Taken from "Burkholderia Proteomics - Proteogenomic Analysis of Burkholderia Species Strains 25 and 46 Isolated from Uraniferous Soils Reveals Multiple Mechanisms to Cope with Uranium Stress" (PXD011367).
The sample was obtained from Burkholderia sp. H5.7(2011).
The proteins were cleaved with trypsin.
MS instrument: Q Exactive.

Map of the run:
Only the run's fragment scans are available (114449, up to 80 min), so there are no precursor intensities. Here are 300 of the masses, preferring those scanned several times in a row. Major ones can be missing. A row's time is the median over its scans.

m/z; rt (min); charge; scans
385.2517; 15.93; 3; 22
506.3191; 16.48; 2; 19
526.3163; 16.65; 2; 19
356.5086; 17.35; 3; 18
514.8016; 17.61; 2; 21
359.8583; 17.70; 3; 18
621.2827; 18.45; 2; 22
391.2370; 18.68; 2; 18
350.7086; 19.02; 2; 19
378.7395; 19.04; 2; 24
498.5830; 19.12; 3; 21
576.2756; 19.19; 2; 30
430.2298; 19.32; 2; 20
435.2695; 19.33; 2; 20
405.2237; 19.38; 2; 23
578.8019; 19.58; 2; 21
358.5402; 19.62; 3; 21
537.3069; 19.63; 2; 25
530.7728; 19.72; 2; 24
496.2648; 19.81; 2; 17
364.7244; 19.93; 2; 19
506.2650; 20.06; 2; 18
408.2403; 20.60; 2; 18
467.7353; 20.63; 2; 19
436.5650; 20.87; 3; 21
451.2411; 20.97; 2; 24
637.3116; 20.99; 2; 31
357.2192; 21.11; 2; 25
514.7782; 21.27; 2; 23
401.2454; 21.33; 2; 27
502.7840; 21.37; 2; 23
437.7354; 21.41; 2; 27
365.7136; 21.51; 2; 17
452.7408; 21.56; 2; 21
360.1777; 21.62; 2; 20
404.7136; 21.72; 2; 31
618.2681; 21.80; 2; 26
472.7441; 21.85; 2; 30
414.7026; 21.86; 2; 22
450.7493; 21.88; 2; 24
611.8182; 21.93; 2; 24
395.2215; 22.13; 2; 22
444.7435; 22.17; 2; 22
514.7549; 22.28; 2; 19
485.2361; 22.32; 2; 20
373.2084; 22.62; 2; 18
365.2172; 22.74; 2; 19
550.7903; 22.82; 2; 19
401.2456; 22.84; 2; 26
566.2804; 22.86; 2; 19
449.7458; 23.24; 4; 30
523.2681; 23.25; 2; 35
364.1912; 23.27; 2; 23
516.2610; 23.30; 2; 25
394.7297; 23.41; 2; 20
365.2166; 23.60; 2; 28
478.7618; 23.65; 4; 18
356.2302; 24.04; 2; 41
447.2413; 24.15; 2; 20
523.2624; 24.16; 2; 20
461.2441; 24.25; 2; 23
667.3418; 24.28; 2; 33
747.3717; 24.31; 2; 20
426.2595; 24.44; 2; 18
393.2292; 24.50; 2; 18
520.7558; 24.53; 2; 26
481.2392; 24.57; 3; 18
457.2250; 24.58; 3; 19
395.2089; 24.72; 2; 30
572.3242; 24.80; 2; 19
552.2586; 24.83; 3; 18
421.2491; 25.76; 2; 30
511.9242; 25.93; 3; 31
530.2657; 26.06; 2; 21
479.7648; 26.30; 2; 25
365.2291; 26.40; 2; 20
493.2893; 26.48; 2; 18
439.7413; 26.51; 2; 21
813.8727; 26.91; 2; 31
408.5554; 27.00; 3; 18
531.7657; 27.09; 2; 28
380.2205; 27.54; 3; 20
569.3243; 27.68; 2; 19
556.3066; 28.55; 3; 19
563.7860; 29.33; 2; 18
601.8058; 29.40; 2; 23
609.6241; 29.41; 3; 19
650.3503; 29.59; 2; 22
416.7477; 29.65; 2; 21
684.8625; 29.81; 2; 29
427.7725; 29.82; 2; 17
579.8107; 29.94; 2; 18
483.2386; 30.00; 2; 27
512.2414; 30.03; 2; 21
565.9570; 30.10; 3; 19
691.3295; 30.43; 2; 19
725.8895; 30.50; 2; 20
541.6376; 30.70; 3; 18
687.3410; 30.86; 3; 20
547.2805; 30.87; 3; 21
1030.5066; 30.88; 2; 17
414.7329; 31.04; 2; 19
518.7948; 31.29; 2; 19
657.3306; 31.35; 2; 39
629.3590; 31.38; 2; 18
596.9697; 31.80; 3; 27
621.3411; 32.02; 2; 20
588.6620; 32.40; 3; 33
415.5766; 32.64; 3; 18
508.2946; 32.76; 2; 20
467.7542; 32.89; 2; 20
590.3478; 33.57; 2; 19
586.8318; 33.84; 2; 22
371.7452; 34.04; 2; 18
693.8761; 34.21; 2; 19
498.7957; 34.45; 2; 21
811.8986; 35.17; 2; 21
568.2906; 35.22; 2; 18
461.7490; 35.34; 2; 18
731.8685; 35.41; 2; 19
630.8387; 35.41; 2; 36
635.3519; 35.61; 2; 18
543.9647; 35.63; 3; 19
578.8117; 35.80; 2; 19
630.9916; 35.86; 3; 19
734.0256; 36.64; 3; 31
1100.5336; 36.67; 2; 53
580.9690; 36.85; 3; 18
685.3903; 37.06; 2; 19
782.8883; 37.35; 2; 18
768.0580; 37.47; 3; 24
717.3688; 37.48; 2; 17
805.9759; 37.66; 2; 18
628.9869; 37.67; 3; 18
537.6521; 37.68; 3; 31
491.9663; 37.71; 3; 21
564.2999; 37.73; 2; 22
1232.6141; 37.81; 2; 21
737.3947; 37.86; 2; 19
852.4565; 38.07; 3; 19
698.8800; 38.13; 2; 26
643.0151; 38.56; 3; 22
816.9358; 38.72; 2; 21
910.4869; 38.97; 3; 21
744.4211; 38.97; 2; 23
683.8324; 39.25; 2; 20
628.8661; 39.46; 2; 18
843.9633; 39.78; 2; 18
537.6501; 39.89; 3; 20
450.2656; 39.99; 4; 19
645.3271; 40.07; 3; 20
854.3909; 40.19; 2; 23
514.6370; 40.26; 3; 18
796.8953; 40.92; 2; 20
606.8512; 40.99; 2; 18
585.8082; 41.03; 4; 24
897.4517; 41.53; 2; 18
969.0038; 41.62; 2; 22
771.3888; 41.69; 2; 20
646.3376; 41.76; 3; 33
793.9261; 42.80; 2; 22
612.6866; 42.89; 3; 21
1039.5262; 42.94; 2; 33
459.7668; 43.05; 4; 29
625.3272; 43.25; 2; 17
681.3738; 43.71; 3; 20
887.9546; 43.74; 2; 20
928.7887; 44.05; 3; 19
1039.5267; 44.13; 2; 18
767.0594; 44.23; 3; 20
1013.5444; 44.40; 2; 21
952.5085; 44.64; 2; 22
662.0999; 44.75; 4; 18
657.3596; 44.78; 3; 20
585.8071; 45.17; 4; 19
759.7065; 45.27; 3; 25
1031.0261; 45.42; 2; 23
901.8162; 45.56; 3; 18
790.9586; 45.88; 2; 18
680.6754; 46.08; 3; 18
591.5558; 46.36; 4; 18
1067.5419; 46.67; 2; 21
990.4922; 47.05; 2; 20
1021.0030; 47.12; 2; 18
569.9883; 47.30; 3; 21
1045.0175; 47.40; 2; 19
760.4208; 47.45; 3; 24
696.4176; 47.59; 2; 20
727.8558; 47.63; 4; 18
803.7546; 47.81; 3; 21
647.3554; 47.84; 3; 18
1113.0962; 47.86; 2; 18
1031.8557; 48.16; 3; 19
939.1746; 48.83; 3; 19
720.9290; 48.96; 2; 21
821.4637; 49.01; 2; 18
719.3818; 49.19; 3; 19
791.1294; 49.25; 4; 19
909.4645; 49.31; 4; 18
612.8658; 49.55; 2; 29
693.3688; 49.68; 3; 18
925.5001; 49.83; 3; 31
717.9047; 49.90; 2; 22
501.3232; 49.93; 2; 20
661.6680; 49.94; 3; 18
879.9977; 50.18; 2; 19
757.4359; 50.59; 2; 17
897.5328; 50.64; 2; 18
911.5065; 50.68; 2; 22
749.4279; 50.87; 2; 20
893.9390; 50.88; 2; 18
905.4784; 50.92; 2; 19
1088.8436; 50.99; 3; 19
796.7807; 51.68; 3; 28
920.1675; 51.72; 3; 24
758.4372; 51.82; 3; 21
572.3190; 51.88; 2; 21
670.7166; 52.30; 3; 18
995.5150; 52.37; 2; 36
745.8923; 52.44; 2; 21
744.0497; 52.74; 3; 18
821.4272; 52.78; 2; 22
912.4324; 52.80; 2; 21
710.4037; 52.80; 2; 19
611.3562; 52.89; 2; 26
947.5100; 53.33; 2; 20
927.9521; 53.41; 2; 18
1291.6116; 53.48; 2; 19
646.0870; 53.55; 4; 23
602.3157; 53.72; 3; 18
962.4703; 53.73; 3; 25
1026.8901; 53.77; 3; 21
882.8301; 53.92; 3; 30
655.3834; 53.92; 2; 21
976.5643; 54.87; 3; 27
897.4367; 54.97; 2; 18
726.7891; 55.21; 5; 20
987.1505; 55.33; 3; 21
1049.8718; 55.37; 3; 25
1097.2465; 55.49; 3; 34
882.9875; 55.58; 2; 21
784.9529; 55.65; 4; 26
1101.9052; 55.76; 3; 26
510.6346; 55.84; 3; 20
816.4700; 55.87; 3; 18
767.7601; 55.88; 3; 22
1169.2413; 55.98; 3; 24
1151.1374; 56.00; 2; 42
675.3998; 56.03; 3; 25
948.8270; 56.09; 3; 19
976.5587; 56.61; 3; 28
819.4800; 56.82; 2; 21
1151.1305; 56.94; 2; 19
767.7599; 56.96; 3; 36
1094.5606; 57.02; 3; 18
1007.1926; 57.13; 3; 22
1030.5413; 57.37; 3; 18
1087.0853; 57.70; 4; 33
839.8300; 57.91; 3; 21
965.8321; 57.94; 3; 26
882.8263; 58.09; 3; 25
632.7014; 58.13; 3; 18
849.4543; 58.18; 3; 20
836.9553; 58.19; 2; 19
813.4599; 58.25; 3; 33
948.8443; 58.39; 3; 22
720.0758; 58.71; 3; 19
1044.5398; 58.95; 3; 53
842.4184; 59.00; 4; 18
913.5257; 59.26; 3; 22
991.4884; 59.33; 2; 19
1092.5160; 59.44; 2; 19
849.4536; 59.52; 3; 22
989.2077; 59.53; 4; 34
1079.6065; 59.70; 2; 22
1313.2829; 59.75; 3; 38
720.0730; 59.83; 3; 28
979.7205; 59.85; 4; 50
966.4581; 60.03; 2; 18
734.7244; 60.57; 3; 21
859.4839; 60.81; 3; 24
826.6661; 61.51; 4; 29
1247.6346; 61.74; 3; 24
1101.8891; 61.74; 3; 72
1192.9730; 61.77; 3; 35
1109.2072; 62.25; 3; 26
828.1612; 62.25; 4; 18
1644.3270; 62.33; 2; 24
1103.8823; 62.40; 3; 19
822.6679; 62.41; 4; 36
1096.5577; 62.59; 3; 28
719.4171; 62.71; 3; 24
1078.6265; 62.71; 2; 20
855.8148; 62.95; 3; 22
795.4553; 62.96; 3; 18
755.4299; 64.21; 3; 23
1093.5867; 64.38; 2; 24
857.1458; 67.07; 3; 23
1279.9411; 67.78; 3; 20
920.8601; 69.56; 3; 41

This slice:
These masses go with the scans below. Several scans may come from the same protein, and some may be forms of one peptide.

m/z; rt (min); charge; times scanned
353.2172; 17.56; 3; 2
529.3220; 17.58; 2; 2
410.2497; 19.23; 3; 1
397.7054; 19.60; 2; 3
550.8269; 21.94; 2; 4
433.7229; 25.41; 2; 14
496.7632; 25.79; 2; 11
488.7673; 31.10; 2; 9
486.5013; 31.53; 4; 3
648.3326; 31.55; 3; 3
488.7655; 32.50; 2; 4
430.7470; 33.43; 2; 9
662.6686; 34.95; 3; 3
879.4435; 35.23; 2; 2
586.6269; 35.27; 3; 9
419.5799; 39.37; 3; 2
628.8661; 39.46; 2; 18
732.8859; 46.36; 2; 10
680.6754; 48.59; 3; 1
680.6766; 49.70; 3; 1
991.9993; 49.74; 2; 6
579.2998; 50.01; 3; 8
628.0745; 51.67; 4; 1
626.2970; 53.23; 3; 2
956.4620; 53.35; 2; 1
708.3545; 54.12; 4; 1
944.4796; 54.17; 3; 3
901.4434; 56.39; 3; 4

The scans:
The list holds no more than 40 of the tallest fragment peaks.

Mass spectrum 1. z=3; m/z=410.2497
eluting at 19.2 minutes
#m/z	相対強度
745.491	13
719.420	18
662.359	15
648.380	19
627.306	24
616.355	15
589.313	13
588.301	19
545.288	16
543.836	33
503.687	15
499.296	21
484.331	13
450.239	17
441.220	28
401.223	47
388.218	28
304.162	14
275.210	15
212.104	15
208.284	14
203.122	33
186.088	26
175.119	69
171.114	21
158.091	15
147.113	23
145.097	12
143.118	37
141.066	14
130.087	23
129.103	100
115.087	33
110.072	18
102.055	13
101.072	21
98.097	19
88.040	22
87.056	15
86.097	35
Fragment ions: imm. Q 101.072; a2 129.103; y1-NH3 130.087; y1 147.113; y2 275.210; y6 745.491
Putative IDs:
  VGGAAQTK(+43.01)VVKK [0.30]
  (+43.01)-VGGAAQTKVVKK [0.05]
The peaks do not settle the modification site.
Source protein: ATP synthase subunit alpha (atpA, A0AA88ZC54, Burkholderia cepacia), if the peptide is right

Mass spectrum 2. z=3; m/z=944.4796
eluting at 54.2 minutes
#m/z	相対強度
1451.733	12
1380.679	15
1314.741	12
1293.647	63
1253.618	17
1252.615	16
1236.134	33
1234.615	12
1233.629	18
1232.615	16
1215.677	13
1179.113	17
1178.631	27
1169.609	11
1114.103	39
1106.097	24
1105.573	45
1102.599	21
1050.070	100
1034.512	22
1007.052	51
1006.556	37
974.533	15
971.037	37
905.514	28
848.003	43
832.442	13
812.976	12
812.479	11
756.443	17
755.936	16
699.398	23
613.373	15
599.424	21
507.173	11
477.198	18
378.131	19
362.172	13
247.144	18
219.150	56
Fragment ions: y7 832.442; y9 1034.512; b11 1232.615; b11 13C 1233.629; y11-H2O 1234.615; y11 1252.615; y11 13C 1253.618; y12 1380.679; y13 1451.733
Putative IDs:
  TDLAQYRELAAFAQFASDLDEATRK with an M+1 precursor [0.90]
Source protein: ATP synthase subunit alpha (atpA, A0AA88ZC54, Burkholderia cepacia)

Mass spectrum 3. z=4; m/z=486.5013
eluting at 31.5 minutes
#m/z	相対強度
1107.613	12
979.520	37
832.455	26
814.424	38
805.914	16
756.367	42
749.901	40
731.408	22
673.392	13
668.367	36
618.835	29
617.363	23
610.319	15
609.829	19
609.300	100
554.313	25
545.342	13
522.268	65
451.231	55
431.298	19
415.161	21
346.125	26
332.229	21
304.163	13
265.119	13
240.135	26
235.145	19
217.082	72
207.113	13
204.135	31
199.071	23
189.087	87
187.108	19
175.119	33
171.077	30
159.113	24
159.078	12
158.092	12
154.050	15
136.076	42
Fragment ions: imm. Y 136.076; a2 159.113; b2 187.108; y2 204.135; y3 332.229; int(SEE) 346.125; y4 431.298; y10 2+ 554.313; y11-H2O 2+ 609.829; y11-NH3 2+ 610.319; y6 617.363; y11 2+ 618.835; y12 2+ 668.367; y7 731.408; y13 2+ 749.901; y14-NH3 2+ 805.914; y14 2+ 814.424; y8 832.455; y9 979.520; y10 1107.613
Putative IDs:
  VSEEYVEKFTNGEVKGK [0.99]
Source protein: ATP synthase subunit alpha (atpA, A0AA88ZC54, Burkholderia cepacia)
Probable second peptide in the scan: ESFSAFER, 2+, precursor 486.73. Ions: y1 175.119; b2 217.082; y2 304.163; y3 451.231; y4 522.268; y5 609.300; y6 756.367

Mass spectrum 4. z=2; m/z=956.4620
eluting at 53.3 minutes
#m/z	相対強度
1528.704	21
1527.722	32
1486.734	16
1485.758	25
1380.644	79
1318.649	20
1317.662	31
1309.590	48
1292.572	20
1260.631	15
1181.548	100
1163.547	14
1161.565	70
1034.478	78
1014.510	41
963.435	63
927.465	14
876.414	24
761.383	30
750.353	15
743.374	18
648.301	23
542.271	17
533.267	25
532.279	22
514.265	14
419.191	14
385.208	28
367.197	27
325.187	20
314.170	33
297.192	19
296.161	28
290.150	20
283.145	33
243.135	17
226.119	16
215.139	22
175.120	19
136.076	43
Fragment ions: y1 175.120; a2 215.139; b2 243.135; int(AAF) 290.150; b3-H2O 296.161; b3 314.170; b4-H2O 367.197; b4 385.208; b5-H2O 514.265; b5 532.279; y4 533.267; y5 648.301; y6-H2O 743.374; y6 761.383; y7 876.414; y8 963.435; y9 1034.478; y10-H2O 1163.547; y10 1181.548; y11-NH3 1292.572; y11 1309.590; y12 1380.644; y13 1527.722
Putative IDs:
  ELAAFAQFASDLDE(+57.02)ATR [0.70]
Source protein: ATP synthase subunit alpha (atpA, A0AA88ZC54, Burkholderia cepacia), if the peptide is right

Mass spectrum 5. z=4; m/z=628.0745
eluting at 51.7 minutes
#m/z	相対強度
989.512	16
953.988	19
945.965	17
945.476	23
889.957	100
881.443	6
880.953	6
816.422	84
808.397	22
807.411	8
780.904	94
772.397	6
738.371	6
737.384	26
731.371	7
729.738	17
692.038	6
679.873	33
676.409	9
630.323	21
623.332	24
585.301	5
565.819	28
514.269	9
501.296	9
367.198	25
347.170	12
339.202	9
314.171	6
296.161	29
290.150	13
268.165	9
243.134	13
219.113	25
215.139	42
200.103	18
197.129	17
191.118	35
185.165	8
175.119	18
Fragment ions: y1 175.119; int(AF-CO) 191.118; int(AQ) 200.103; a2 215.139; int(AF) 219.113; b2 243.134; int(AAF) 290.150; b3-H2O 296.161; b3 314.171; int(FAQ) 347.170; b4-H2O 367.198; y8 2+ 501.296; b5-H2O 514.269; y9 2+ 565.819; b6-H2O 585.301; y10 2+ 623.332; y11 2+ 679.873; b7 731.371; y12 2+ 737.384; y13-NH3 2+ 772.397; y13 2+ 780.904; y14-H2O 2+ 807.411; y14 2+ 816.422; y15-H2O 2+ 880.953; y15-NH3 2+ 881.443; y15 2+ 889.957; y16-NH3 2+ 945.476; y16 2+ 953.988; y17 2+ 989.512
Putative IDs:
  ELAAFAQFASDLDEATRKQLER [0.99]
Source protein: ATP synthase subunit alpha (atpA, A0AA88ZC54, Burkholderia cepacia)

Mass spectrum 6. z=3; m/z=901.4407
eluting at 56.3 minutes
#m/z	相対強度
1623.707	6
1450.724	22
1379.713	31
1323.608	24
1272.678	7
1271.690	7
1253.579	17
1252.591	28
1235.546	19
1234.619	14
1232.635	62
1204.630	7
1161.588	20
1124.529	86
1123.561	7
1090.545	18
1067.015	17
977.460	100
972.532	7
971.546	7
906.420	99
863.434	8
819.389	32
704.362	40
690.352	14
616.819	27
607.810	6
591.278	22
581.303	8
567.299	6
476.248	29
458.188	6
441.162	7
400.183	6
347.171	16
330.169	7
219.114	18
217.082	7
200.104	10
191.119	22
Fragment ions: int(AF-CO) 191.119; int(AQ) 200.104; b2 217.082; int(AF) 219.114; b3 330.169; int(FAQ) 347.171; y4 476.248; b10 2+ 581.303; y5 591.278; b11-H2O 2+ 607.810; b11 2+ 616.819; b12 2+ 690.352; y6 704.362; y7 819.389; b15 2+ 863.434; y8 906.420; b8 977.460; b9 1090.545; y10 1124.529; b10 1161.588; a11 1204.630; b11 1232.635; y22-H2O 2+ 1234.619; y11-NH3 1235.546; y11 1252.591; y12 1323.608; b12 1379.713; b13 1450.724
Putative IDs:
  TDLAQYRELAAFAQFASDLDEATR [0.99]
Source protein: ATP synthase subunit alpha (atpA, A0AA88ZC54, Burkholderia cepacia)

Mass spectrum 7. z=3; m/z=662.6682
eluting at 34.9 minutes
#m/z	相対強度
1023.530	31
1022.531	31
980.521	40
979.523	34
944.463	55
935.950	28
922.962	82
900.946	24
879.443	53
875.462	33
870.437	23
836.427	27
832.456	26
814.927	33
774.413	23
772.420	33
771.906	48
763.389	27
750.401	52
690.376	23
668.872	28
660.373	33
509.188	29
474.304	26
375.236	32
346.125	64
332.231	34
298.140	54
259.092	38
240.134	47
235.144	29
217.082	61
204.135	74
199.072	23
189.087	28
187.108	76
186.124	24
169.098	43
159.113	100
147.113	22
Against scan 3, the neutral mass is about 43.01 Da heavier. Shared peaks include scan 3's b2 and y2. Moved by the same mass: that scan's y3 to 375.236, y4 to 474.304, y6 to 660.373, y7 to 774.413, y8 to 875.462.
Fragment ions: y1 147.113; a2 159.113; b2-H2O 169.098; y2-H2O 186.124; b2 187.108; y2 204.135; b3-H2O 298.140; int(SEE) 346.125; y3 375.236; y4 474.304; int(SEEY) 509.188; y6 660.373; y7 774.413; y8 875.462; y9 1022.531; y9 13C 1023.530
Putative IDs:
  VSEEYVEKFTNGEVK(+43.01)GK [0.90]
Source protein: ATP synthase subunit alpha (atpA, A0AA88ZC54, Burkholderia cepacia)

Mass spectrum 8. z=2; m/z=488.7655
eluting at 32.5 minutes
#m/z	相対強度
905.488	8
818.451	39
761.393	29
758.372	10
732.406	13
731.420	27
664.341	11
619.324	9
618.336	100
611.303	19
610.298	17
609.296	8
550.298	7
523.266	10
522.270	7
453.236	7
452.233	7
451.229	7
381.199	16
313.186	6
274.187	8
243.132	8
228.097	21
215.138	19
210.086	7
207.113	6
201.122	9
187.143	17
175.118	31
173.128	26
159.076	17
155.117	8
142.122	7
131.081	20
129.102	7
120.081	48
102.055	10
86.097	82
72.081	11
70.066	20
Fragment ions: imm. V 72.081; imm. L/I 86.097; a2 131.081; b2 159.076; int(SI-CO) 173.128; y1 175.118; int(SI) 201.122; b3-H2O 228.097; y2 274.187; int(NVV) 313.186; y5 618.336; y6 731.420; y7 818.451; y8 905.488
Putative IDs:
  ASSIMNVVR [0.99]
Source protein: ATP synthase subunit alpha (atpA, A0AA88ZC54, Burkholderia cepacia)

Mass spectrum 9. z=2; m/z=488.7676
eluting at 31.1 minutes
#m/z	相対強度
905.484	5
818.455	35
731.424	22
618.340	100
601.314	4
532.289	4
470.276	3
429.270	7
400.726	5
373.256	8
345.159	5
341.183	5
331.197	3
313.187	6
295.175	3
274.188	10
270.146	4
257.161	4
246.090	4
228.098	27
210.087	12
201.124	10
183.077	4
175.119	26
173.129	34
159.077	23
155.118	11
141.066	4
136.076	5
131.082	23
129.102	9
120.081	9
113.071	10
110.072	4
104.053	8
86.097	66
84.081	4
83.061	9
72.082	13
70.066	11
Same precursor as scan 8. The peaks in common include that scan's b2, y1, y2, y5, y6, y7 and y8.
Fragment ions: imm. V 72.082; imm. L/I 86.097; imm. M 104.053; a2 131.082; b2-H2O 141.066; b2 159.077; int(SI-CO) 173.129; y1 175.119; int(SI) 201.124; b3-H2O 228.098; int(MN) 246.090; y2-NH3 257.161; y2 274.188; int(NVV) 313.187; b4-H2O 341.183; int(MNV) 345.159; y3 373.256; y7-H2O 2+ 400.726; y4-NH3 470.276; y5-NH3 601.314; y5 618.340; y6 731.424; y7 818.455; y8 905.484
Putative IDs:
  ASSIMNVVR [0.99]
Source protein: ATP synthase subunit alpha (atpA, A0AA88ZC54, Burkholderia cepacia)

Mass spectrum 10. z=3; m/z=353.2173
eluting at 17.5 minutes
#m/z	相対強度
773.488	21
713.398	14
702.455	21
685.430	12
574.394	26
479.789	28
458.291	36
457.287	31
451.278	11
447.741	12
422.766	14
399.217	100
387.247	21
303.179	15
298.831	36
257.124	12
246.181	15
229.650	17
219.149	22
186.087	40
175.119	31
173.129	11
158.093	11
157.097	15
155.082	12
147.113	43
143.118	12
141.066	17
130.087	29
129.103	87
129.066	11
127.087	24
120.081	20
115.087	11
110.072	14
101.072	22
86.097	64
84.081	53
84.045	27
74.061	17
Fragment ions: y1 2+ 74.061; imm. Q-NH3 84.045; imm. K-NH3 84.081; imm. Q 101.072; a2 129.103; y1-NH3 130.087; y1 147.113; b2 157.097; y3 2+ 173.129; int(GGA) 186.087; y2 246.181; int(GGAA) 257.124; y7 2+ 387.247; y8 2+ 422.766; y9 2+ 451.278; y10 2+ 479.789; y5 574.394; y6-NH3 685.430; y6 702.455; b8 713.398; y7 773.488
Putative IDs:
  VGGAAQTKVVK [0.99]
Source protein: ATP synthase subunit alpha (atpA, A0AA88ZC54, Burkholderia cepacia)

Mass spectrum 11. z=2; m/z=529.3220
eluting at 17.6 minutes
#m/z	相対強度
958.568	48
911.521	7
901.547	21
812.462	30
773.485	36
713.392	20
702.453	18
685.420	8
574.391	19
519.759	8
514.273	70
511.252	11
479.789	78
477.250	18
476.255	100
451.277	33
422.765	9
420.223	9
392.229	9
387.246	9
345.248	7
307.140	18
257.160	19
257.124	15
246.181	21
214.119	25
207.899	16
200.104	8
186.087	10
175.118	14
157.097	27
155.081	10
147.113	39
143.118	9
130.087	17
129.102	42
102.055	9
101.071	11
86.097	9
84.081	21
Same neutral mass as scan 10, at another charge and at about the same time. Shared peaks include scan 10's y2, y5, y6, y7, y7 2+, y8 2+, y9 2+ and y10 2+.
Fragment ions: imm. K-NH3 84.081; imm. Q 101.071; a2 129.102; y1-NH3 130.087; y1 147.113; b2 157.097; int(GGA) 186.087; int(AQ) 200.104; b3 214.119; y2 246.181; int(GGAA) 257.124; y3 345.248; y7 2+ 387.246; y8 2+ 422.765; y9 2+ 451.277; y10 2+ 479.789; y5 574.391; y6-NH3 685.420; y6 702.453; b8 713.392; y7 773.485; b9 812.462; y9 901.547; b10 911.521; y10 958.568
Putative IDs:
  VGGAAQTKVVK [0.99]
Source protein: ATP synthase subunit alpha (atpA, A0AA88ZC54, Burkholderia cepacia)

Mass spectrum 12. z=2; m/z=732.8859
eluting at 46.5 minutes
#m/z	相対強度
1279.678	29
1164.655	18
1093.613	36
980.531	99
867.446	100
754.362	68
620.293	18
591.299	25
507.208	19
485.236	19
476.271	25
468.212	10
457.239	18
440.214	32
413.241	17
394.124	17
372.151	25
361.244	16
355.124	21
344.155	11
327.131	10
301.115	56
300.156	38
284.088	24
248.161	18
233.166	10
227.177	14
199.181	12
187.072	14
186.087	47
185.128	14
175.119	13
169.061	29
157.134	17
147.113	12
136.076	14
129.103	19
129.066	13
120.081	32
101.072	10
Fragment ions: imm. Q 101.072; y1-H2O 129.103; imm. Y 136.076; y1 147.113; int(AL-CO) 157.134; b2-NH3 169.061; int(AL) 185.128; b2 186.087; int(DA) 187.072; int(LI-CO) 199.181; int(LI) 227.177; y2 248.161; b3-NH3 284.088; int(DAL) 300.156; b3 301.115; a4 344.155; b4-NH3 355.124; y3 361.244; b4 372.151; int(YDD) 394.124; int(DALI) 413.241; a5 457.239; b5-NH3 468.212; y4 476.271; b5 485.236; int(IYDD) 507.208; y5 591.299; y6 754.362; y7 867.446; y8 980.531; y9 1093.613; y10 1164.655; y11 1279.678
Putative IDs:
  GQDALIIYDDLTK [0.99]
Source protein: ATP synthase subunit alpha (atpA, A0AA88ZC54, Burkholderia cepacia)

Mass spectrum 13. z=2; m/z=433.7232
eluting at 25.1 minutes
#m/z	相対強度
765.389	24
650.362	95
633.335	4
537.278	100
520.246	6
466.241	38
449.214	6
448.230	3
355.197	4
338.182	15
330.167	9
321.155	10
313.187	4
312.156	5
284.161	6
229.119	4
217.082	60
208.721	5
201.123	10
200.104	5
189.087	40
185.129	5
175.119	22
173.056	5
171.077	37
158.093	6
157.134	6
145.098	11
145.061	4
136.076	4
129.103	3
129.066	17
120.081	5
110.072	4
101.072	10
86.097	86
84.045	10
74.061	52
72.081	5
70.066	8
Fragment ions: a1 74.061; imm. Q-NH3 84.045; imm. L/I 86.097; imm. Q 101.072; imm. Y 136.076; int(LA-CO) 157.134; y1-NH3 158.093; y1 175.119; int(LA) 185.129; a2 189.087; int(AQ) 200.104; int(DL-CO) 201.123; b2 217.082; int(DL) 229.119; b3-H2O 312.156; int(LAQ) 313.187; y2-NH3 321.155; b3 330.167; y2 338.182; y3-H2O 448.230; y3-NH3 449.214; y3 466.241; y4-NH3 520.246; y4 537.278; y5-NH3 633.335; y5 650.362; y6 765.389
Putative IDs:
  TDLAQYR [0.99]
Source protein: ATP synthase subunit alpha (atpA, A0AA88ZC54, Burkholderia cepacia)

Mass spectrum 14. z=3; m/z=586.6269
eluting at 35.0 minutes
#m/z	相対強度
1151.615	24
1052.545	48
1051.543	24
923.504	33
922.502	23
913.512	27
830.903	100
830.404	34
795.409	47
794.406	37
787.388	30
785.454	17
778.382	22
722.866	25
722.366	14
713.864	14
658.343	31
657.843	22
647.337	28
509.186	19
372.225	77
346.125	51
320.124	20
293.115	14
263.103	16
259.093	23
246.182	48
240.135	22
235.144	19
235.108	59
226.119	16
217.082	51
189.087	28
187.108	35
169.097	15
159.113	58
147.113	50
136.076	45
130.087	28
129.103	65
Compared with scan 3, the neutral mass is about 185.12 Da lighter. Recurring here: that scan's b2. Shifted by that mass: scan 3's y3 to 147.113 (y1 here), y4 to 246.182 (y2 here), y8 to 647.337 (y6 here), y9 to 794.406 (y7 here), y10 to 922.502 (y8 here).
Fragment ions: y1-H2O 129.103; y1-NH3 130.087; imm. Y 136.076; y1 147.113; a2 159.113; b2-H2O 169.097; b2 187.108; y2 246.182; int(SEE) 346.125; int(SEEY) 509.186; y6 647.337; y7 794.406; y8 922.502; y9 1051.543
Putative IDs:
  VSEEYVEKFTNGEVK [0.99]
Source protein: ATP synthase subunit alpha (atpA, A0AA88ZC54, Burkholderia cepacia)

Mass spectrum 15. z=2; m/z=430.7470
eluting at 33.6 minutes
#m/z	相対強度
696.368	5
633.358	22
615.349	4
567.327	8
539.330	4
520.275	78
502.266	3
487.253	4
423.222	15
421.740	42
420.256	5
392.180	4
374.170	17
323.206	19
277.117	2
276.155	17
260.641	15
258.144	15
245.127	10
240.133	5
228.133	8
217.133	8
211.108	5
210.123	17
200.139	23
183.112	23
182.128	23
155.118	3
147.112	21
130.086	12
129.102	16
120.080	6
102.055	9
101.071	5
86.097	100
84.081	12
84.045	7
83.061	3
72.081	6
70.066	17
Fragment ions: imm. P 70.066; imm. V 72.081; imm. E-H2O 84.045; imm. K-NH3 84.081; imm. L/I 86.097; a1 101.071; imm. E 102.055; imm. F 120.080; y1-H2O 129.102; y1-NH3 130.086; y1 147.112; a2 200.139; b2-H2O 210.123; b2-NH3 211.108; int(PF-CO) 217.133; b2 228.133; int(PF) 245.127; y2-H2O 258.144; y4 2+ 260.641; y2 276.155; int(FE) 277.117; b3-H2O 323.206; int(PFE) 374.170; b4-H2O 420.256; p-H2O 2+ 421.740; y3 423.222; int(LPFE) 487.253; y4-H2O 502.266; y4 520.275; b5-H2O 567.327; y5-H2O 615.349; y5 633.358; b6-H2O 696.368
Putative IDs:
  QVLPFEK [0.99]
Source protein: ATP synthase subunit alpha (atpA, A0AA88ZC54, Burkholderia cepacia)

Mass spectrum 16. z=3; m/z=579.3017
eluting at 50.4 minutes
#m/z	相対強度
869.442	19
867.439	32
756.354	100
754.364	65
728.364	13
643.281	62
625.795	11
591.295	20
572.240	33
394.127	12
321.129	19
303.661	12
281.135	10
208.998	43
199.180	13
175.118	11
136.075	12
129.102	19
Against scan 12, the neutral mass is about 271.13 Da heavier. Shared peaks include scan 12's y5, y6 and y7. Shifted by that mass: scan 12's b3 to 572.240 (b5 here), b4 to 643.281 (b6 here), b5 to 756.354 (b7 here).
Fragment ions: y1-H2O 129.102; imm. Y 136.075; b5 572.240; y5 591.295; b6 643.281; a7 728.364; y6 754.364; b7 756.354; y7 867.439; b8 869.442
Putative IDs:
  DRGQDALIIYDDLTK [0.90]
Source protein: ATP synthase subunit alpha (atpA, A0AA88ZC54, Burkholderia cepacia)

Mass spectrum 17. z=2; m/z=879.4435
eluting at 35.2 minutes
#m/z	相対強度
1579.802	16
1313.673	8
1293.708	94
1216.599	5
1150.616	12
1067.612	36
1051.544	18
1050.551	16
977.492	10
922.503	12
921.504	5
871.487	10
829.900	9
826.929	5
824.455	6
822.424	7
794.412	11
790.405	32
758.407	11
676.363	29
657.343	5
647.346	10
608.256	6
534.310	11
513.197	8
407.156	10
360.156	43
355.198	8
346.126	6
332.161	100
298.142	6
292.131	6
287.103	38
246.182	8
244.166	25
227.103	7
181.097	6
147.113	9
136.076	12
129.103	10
The same neutral mass as scan 14, in a different charge state and at about the same time. Shared peaks include scan 14's y1, y2, y7, y8 and y9.
Fragment ions: y1-H2O 129.103; imm. Y 136.076; y1 147.113; y2 246.182; b3-H2O 298.142; b5 608.256; y11 2+ 657.343; y7 794.412; y14 2+ 829.900; y8 922.503; y9 1051.544; y10 1150.616; y11 1313.673
Putative IDs:
  VSEEYVEKFTNGEVK [0.90]
Source protein: ATP synthase subunit alpha (atpA, A0AA88ZC54, Burkholderia cepacia)

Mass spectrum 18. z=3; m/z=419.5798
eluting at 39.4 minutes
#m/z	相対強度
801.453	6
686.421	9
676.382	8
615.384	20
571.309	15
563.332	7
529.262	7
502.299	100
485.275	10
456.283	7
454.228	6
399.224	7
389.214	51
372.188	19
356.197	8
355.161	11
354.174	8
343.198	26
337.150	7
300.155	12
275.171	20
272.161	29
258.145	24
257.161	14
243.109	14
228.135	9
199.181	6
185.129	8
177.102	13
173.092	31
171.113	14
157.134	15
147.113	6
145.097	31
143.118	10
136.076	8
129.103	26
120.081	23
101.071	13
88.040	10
Fragment ions: imm. D 88.040; imm. Q 101.071; y1-H2O 129.103; int(AV-CO) 143.118; a2 145.097; y1 147.113; int(AL-CO) 157.134; int(AV) 171.113; b2 173.092; int(AL) 185.129; int(IN) 228.135; int(NQ) 243.109; y2-H2O 257.161; y2-NH3 258.145; b3 272.161; y2 275.171; int(ALD) 300.155; b4 343.198; y3-NH3 372.188; y3 389.214; int(VALD) 399.224; b5 456.283; y4-NH3 485.275; y4 502.299; b6 571.309; y5 615.384; y6 686.421; y7 801.453
Putative IDs:
  TAVALDAIINQK [0.99]
Source protein: ATP synthase subunit alpha (atpA, A0AA88ZC54, Burkholderia cepacia)

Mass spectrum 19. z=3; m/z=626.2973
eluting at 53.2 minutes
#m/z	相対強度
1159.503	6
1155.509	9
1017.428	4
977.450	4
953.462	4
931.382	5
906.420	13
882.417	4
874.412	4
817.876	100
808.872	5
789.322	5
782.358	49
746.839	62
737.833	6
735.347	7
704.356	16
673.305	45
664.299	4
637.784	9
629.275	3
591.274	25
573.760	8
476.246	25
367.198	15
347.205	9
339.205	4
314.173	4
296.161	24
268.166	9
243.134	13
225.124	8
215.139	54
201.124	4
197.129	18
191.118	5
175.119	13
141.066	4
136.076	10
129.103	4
Fragment ions: none
Putative IDs: unassigned

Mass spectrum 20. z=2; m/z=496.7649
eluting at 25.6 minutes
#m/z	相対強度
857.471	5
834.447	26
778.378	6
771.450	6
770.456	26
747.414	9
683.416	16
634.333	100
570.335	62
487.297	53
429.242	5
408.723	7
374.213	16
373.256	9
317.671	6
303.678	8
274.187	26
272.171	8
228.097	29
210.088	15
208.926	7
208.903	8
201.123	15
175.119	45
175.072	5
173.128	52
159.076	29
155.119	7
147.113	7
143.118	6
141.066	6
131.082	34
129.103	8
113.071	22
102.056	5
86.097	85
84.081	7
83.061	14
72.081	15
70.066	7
Relative to scan 9, the neutral mass is about 15.99 Da heavier. Shared peaks include that scan's b2, y1, y2 and y3. Shifted by that mass: scan 9's y5 to 634.333, y6 to 747.414, y7 to 834.447.
Fragment ions: imm. V 72.081; imm. L/I 86.097; a2 131.082; b2-H2O 141.066; b2 159.076; int(SI-CO) 173.128; int(SS) 175.072; y1 175.119; int(SI) 201.123; b3-H2O 228.097; y2 274.187; y5 2+ 317.671; y3 373.256; y6 2+ 374.213; y7-H2O 2+ 408.723; y4 487.297; y5-CH4SO 570.335; y5 634.333; y6-CH4SO 683.416; y6 747.414; y7-CH4SO 770.456; y7 834.447
Putative IDs:
  ASSIM(+15.99)NVVR [0.99]
Source protein: ATP synthase subunit alpha (atpA, A0AA88ZC54, Burkholderia cepacia)

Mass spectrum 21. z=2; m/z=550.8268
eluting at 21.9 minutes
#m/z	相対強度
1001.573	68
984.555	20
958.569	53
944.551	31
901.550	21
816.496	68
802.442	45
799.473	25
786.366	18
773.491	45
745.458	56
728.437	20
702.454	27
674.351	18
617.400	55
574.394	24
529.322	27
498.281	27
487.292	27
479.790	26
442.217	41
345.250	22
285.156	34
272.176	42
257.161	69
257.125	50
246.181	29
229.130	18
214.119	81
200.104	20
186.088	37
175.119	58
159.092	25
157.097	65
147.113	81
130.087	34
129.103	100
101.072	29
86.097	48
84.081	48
Relative to scan 10, this peptide measures about 43.01 Da heavier. Shared peaks include that scan's b2, y1 and y2. Shifted by that mass: that scan's y5 to 617.400, y6 to 745.458, y7 to 816.496.
Fragment ions: imm. K-NH3 84.081; imm. Q 101.072; a2 129.103; y1-NH3 130.087; y1 147.113; b2 157.097; int(GGA) 186.088; int(AQ) 200.104; b3 214.119; y2 246.181; int(GGAA) 257.125; a4 257.161; b4 285.156; y3 345.250; y5 617.400; y6-NH3 728.437; y6 745.458; y7-NH3 799.473; y7 816.496; y9 944.551; y10-NH3 984.555; y10 1001.573
Putative IDs:
  VGGAAQTK(+43.01)VVK [0.90]
Source protein: ATP synthase subunit alpha (atpA, A0AA88ZC54, Burkholderia cepacia)

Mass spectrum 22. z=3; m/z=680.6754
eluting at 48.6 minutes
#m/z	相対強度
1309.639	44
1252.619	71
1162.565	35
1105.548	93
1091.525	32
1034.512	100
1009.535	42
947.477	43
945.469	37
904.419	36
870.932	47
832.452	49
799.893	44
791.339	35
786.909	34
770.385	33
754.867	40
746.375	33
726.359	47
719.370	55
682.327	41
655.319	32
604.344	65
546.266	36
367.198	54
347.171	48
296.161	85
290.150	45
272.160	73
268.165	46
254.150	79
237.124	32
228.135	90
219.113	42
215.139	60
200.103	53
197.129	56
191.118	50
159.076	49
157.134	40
Fragment ions: a1 159.076; int(AF-CO) 191.118; int(AQ) 200.103; int(AF) 219.113; a2 272.160; int(AAF) 290.150; int(FAQ) 347.171; y5 604.344; y12-NH3 2+ 682.327; y6 719.370; y13 2+ 726.359; b7-H2O 770.385; y14 2+ 799.893; y7 832.452; y16 2+ 870.932; y8 947.477; y9 1034.512; y10 1105.548; y11 1252.619
Putative IDs:
  (+57.02)-ELAAFAQFASDLDEATRK [0.30]
  E(+57.02)LAAFAQFASDLDEATRK [0.30]
  ELAAFAQFASD(+57.02)LDEATRK [0.05]
The peaks do not settle the modification site.
Source protein: ATP synthase subunit alpha (atpA, A0AA88ZC54, Burkholderia cepacia), if the peptide is right

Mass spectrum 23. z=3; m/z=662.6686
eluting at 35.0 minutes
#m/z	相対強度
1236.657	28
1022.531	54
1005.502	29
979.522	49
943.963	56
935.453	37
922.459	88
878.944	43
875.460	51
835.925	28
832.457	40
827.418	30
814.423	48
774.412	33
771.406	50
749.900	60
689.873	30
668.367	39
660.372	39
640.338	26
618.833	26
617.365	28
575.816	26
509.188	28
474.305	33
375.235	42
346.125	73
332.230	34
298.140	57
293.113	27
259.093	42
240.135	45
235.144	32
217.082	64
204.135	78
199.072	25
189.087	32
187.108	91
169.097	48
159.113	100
The same precursor as scan 7 and at about the same time. The peaks in common include that scan's b2, y2, y3, y4, y6, y7, y8 and y9.
Fragment ions: a2 159.113; b2-H2O 169.097; b2 187.108; int(SE-CO) 189.087; int(SE-H2O) 199.072; y2 204.135; int(SE) 217.082; int(EE) 259.093; int(EY) 293.113; b3-H2O 298.140; int(SEE) 346.125; y3 375.235; y4 474.305; int(SEEY) 509.188; y10 2+ 575.816; y11 2+ 640.338; y6 660.372; y12 2+ 689.873; y13 2+ 771.406; y7 774.412; y14-NH3 2+ 827.418; y14 2+ 835.925; y8 875.460; y16-NH3 2+ 935.453; y16 2+ 943.963; y9-NH3 1005.502; y9 1022.531
Putative IDs:
  VSEEYVEKFTNGEVK(+43.01)GK [0.85]
Source protein: ATP synthase subunit alpha (atpA, A0AA88ZC54, Burkholderia cepacia)

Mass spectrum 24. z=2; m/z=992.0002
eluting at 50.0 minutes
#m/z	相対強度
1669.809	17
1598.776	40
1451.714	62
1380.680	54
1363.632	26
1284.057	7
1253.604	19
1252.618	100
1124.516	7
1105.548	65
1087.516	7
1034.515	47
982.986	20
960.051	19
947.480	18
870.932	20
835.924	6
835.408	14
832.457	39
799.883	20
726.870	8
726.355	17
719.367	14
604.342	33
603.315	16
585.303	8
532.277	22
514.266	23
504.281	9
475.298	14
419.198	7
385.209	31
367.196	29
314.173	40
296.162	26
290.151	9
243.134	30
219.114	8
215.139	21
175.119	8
Relative to scan 5, the neutral mass is about 526.28 Da lighter. The peaks in common include that scan's b2 and b3. Shifted by that mass, divided by the ion's charge: scan 5's y17 2+ to 726.355 (y13 2+ here).
Fragment ions: a2 215.139; int(AF) 219.114; b2 243.134; int(AAF) 290.151; b3-H2O 296.162; b3 314.173; b4-H2O 367.196; b4 385.209; y4 475.298; a5 504.281; b5-H2O 514.266; b5 532.277; b6-H2O 585.303; b6 603.315; y5 604.342; y6 719.367; y13 2+ 726.355; y7 832.457; y15 2+ 835.408; y16 2+ 870.932; y8 947.480; p-H2O 2+ 982.986; y9 1034.515; y10 1105.548; y11 1252.618; y12 1380.680; y13 1451.714; y14 1598.776; y15 1669.809
Putative IDs:
  ELAAFAQFASDLDEATRK [0.99]
Source protein: ATP synthase subunit alpha (atpA, A0AA88ZC54, Burkholderia cepacia)

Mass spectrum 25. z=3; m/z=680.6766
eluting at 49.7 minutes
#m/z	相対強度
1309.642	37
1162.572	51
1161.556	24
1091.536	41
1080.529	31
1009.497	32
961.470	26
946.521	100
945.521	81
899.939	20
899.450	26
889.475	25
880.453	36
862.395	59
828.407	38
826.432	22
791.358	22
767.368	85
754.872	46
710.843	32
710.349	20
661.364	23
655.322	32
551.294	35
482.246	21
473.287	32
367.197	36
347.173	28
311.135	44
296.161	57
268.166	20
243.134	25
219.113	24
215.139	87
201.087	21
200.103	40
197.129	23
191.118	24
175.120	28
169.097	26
Fragment ions: a2 215.139; b2 243.134; b3-H2O 296.161; int(FAQ) 347.173; b4-H2O 367.197; y11 2+ 655.322; y5 661.364; y12-H2O 2+ 710.349; y12-NH3 2+ 710.843; y13 2+ 754.872; y14 2+ 828.407; y7 889.475; y16 2+ 899.450; y9 1091.536; y10 1162.572; y11 1309.642
Putative IDs:
  ELAAFAQFASDLDE(+57.02)ATRK [0.35]
Source protein: ATP synthase subunit alpha (atpA, A0AA88ZC54, Burkholderia cepacia), if the peptide is right

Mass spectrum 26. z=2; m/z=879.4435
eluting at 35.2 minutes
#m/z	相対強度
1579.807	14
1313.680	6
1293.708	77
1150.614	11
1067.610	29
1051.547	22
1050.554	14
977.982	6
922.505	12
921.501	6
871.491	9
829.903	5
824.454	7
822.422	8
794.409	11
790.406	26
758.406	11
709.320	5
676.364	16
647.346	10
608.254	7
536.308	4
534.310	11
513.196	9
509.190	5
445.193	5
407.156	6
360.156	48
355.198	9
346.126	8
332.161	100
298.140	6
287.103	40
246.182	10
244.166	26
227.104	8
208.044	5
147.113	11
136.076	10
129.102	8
Same precursor as scan 17 and at about the same time. Recurring here: scan 17's y1, y2, y7, y8, y9, y10, y11 and y14 2+.
Fragment ions: y1-H2O 129.102; imm. Y 136.076; y1 147.113; y2 246.182; b3-H2O 298.140; b4 445.193; b5 608.254; y6 647.346; y7 794.409; y14 2+ 829.903; y8 922.505; y9 1051.547; y10 1150.614; y11 1313.680
Putative IDs:
  VSEEYVEKFTNGEVK [0.90]
Source protein: ATP synthase subunit alpha (atpA, A0AA88ZC54, Burkholderia cepacia)

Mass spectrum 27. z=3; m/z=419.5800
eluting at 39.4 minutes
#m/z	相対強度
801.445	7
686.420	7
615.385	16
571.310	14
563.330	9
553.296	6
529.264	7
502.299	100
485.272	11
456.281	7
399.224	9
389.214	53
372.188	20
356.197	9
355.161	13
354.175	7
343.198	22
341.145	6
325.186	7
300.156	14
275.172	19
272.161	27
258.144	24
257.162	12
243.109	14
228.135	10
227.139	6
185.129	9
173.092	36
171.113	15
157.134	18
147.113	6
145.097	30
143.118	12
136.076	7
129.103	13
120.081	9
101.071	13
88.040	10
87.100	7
Same precursor as scan 18 and at about the same time. Shared peaks include that scan's b6, y1, y2, y3, y4, y5, y6 and y7.
Fragment ions: imm. D 88.040; imm. Q 101.071; y1-H2O 129.103; int(AV-CO) 143.118; a2 145.097; y1 147.113; int(AL-CO) 157.134; int(AV) 171.113; b2 173.092; int(AL) 185.129; int(IN) 228.135; int(NQ) 243.109; y2-H2O 257.162; y2-NH3 258.144; b3 272.161; y2 275.172; int(ALD) 300.156; b4-H2O 325.186; b4 343.198; y3-NH3 372.188; y3 389.214; int(VALD) 399.224; b5 456.281; y4-NH3 485.272; y4 502.299; b6-H2O 553.296; b6 571.310; y5 615.385; y6 686.420; y7 801.445
Putative IDs:
  TAVALDAIINQK [0.99]
Source protein: ATP synthase subunit alpha (atpA, A0AA88ZC54, Burkholderia cepacia)

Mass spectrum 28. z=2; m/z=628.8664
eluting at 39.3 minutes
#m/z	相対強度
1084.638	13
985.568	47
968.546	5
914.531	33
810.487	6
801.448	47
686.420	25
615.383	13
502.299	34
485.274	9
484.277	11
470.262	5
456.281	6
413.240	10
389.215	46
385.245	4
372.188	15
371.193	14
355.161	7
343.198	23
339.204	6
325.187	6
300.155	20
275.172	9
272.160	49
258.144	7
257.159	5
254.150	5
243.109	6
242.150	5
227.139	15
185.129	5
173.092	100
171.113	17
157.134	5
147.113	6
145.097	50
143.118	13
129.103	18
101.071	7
The same neutral mass as scan 27, at another charge and at about the same time. Shared peaks include scan 27's b5, y1, y2, y3, y4, y5, y6 and y7.
Fragment ions: imm. Q 101.071; y1-H2O 129.103; int(AV-CO) 143.118; a2 145.097; y1 147.113; int(AL-CO) 157.134; int(AV) 171.113; b2 173.092; int(AL) 185.129; int(AVA) 242.150; int(NQ) 243.109; b3-H2O 254.150; y2-H2O 257.159; y2-NH3 258.144; b3 272.160; y2 275.172; int(ALD) 300.155; b4-H2O 325.187; b4 343.198; int(ALDA) 371.193; y3-NH3 372.188; y3 389.215; int(LDAI) 413.240; b5 456.281; y4-NH3 485.274; y4 502.299; y5 615.383; y6 686.420; y7 801.448; y8 914.531; y9-NH3 968.546; y9 985.568; y10 1084.638
Putative IDs:
  TAVALDAIINQK [0.99]
Source protein: ATP synthase subunit alpha (atpA, A0AA88ZC54, Burkholderia cepacia)

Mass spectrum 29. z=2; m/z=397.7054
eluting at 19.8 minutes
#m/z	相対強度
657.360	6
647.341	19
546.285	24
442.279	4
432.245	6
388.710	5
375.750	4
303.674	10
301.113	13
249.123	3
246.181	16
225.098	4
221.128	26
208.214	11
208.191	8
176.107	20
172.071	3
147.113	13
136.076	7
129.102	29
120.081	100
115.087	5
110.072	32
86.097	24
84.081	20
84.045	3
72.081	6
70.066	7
Against scan 14, the neutral mass is about 963.46 Da lighter. Recurring here: scan 14's y1, y2 and y6.
Fragment ions: imm. V 72.081; imm. E-H2O 84.045; imm. K-NH3 84.081; imm. F 120.081; y1-H2O 129.102; y1 147.113; int(NG) 172.071; a2 221.128; y2 246.181; b2 249.123; int(NGE) 301.113; y4 432.245; y5 546.285; y6 647.341
Putative IDs:
  FTNGEVK [0.99]
Source protein: ATP synthase subunit alpha (atpA, A0AA88ZC54, Burkholderia cepacia)

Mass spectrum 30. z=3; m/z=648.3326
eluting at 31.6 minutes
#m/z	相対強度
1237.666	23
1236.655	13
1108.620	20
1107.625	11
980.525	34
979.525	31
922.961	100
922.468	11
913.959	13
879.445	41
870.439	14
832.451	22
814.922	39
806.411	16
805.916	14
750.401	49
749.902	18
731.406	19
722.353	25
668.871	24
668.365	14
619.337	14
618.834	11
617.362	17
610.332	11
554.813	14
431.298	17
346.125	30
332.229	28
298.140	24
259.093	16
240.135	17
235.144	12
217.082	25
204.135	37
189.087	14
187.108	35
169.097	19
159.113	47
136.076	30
The same neutral mass as scan 3, in a different charge state and at about the same time. The peaks in common include that scan's y6, y7, y8, y9, y10, y11 2+, y12 2+ and y13 2+.
Fragment ions: imm. Y 136.076; a2 159.113; b2-H2O 169.097; b2 187.108; int(SE-CO) 189.087; y2 204.135; int(SE) 217.082; int(EE) 259.093; b3-H2O 298.140; y3 332.229; int(SEE) 346.125; y4 431.298; y6 617.362; y11 2+ 618.834; y11 2+ 13C 619.337; y12 2+ 668.365; y7 731.406; y13 2+ 749.902; y14-NH3 2+ 805.916; y14-NH3 2+ 13C 806.411; y8 832.451; b15 2+ 870.439; y16 2+ 922.468; y9 979.525; y9 13C 980.525; y10 1107.625; y11 1236.655
Putative IDs:
  VSEEYVEKFTNGEVKGK [0.99]
Source protein: ATP synthase subunit alpha (atpA, A0AA88ZC54, Burkholderia cepacia)

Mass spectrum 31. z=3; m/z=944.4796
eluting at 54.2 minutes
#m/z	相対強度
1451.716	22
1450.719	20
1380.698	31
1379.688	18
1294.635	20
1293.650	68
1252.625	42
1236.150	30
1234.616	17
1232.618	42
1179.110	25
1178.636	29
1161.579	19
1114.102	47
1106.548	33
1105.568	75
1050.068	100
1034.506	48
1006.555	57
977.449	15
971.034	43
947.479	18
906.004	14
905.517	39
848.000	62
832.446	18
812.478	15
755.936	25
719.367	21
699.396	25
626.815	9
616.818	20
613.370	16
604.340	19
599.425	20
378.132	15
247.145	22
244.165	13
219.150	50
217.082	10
Fragment ions: b2 217.082; y5 604.340; b11 2+ 616.818; y11 2+ 626.815; y6 719.367; y7 832.446; y8 947.479; y9 1034.506; y10 1105.568; b10 1161.579; b11 1232.618; y11-H2O 1234.616; y11 1252.625; b12 1379.688; y12 1380.698; b13 1450.719; y13 1451.716
Putative IDs:
  TDLAQYRELAAFAQFASDLDEATRK with an M+1 precursor [0.99]
Source protein: ATP synthase subunit alpha (atpA, A0AA88ZC54, Burkholderia cepacia)

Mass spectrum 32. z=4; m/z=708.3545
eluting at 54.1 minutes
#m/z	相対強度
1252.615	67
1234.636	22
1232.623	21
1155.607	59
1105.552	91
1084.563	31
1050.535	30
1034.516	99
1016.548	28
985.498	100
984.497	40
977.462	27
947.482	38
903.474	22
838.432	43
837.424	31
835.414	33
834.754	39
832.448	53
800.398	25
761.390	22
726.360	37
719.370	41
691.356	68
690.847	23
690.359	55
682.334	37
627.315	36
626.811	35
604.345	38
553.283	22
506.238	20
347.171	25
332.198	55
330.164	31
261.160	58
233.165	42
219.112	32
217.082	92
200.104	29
Against scan 6, the neutral mass is about 128.09 Da heavier. The peaks in common include that scan's b2, b3, b8, b11 and b12 2+. Shifted by that mass: that scan's y4 to 604.345 (y5 here), y5 to 719.370 (y6 here), y6 to 832.448 (y7 here), y7 to 947.482 (y8 here), y8 to 1034.516 (y9 here).
Fragment ions: int(AQ) 200.104; b2 217.082; int(AF) 219.112; b3 330.164; int(FAQ) 347.171; y10 2+ 553.283; y5 604.345; y11 2+ 626.811; y11 2+ 13C 627.315; y12-NH3 2+ 682.334; b12 2+ 690.359; y12 2+ 690.847; y6 719.370; y13 2+ 726.360; y7 832.448; y15 2+ 835.414; y8 947.482; b8 977.462; y9 1034.516; y10 1105.552; b11 1232.623; y11 1252.615
Putative IDs:
  TDLAQYRELAAFAQFASDLDEATRK [0.99]
Source protein: ATP synthase subunit alpha (atpA, A0AA88ZC54, Burkholderia cepacia)

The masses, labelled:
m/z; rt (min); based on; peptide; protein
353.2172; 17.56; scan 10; VGGAAQTKVVK; atpA
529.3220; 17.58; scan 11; VGGAAQTKVVK; atpA
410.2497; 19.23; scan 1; VGGAAQTK(+43.01)VVKK (only a guess); atpA, if the peptide is right
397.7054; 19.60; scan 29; FTNGEVK; atpA
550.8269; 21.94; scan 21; VGGAAQTK(+43.01)VVK; atpA
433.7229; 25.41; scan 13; TDLAQYR; atpA
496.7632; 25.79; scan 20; ASSIM(+15.99)NVVR; atpA
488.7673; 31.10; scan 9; ASSIMNVVR; atpA
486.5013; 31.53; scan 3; VSEEYVEKFTNGEVKGK; atpA
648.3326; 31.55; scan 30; VSEEYVEKFTNGEVKGK; atpA
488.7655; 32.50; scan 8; ASSIMNVVR; atpA
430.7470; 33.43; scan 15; QVLPFEK; atpA
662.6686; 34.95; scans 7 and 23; VSEEYVEKFTNGEVK(+43.01)GK; atpA
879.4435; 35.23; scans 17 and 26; VSEEYVEKFTNGEVK; atpA
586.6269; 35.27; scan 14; VSEEYVEKFTNGEVK; atpA
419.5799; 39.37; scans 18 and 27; TAVALDAIINQK; atpA
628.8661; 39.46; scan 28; TAVALDAIINQK; atpA
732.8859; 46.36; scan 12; GQDALIIYDDLTK; atpA
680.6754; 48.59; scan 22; (+57.02)-ELAAFAQFASDLDEATRK (only a guess); atpA, if the peptide is right
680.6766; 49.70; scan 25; ELAAFAQFASDLDE(+57.02)ATRK (only a guess); atpA, if the peptide is right
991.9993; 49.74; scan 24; ELAAFAQFASDLDEATRK; atpA
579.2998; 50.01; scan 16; DRGQDALIIYDDLTK; atpA
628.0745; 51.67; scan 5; ELAAFAQFASDLDEATRKQLER; atpA
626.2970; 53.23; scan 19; unknown; -
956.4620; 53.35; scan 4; ELAAFAQFASDLDE(+57.02)ATR (uncertain); atpA, if the peptide is right
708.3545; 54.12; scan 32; TDLAQYRELAAFAQFASDLDEATRK; atpA
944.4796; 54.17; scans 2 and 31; TDLAQYRELAAFAQFASDLDEATRK with an M+1 precursor; atpA
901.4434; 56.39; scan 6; TDLAQYRELAAFAQFASDLDEATR; atpA

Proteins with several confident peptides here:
- Scans 2, 3, 5, 6, 7, 8, 9, 10, 11, 12, 13, 14, 15, 16, 17, 18, 20, 21, 23, 24, 26, 27, 28, 29, 30, 31 and 32: 14 peptides of ATP synthase subunit alpha (atpA, A0AA88ZC54, Burkholderia cepacia). These scans cover residues 176-187, 202-210, 251-265, 304-320, 377-387, 395-423 and 463-469 of its 513 residues. Scans 1, 4, 22 and 25 may belong here too.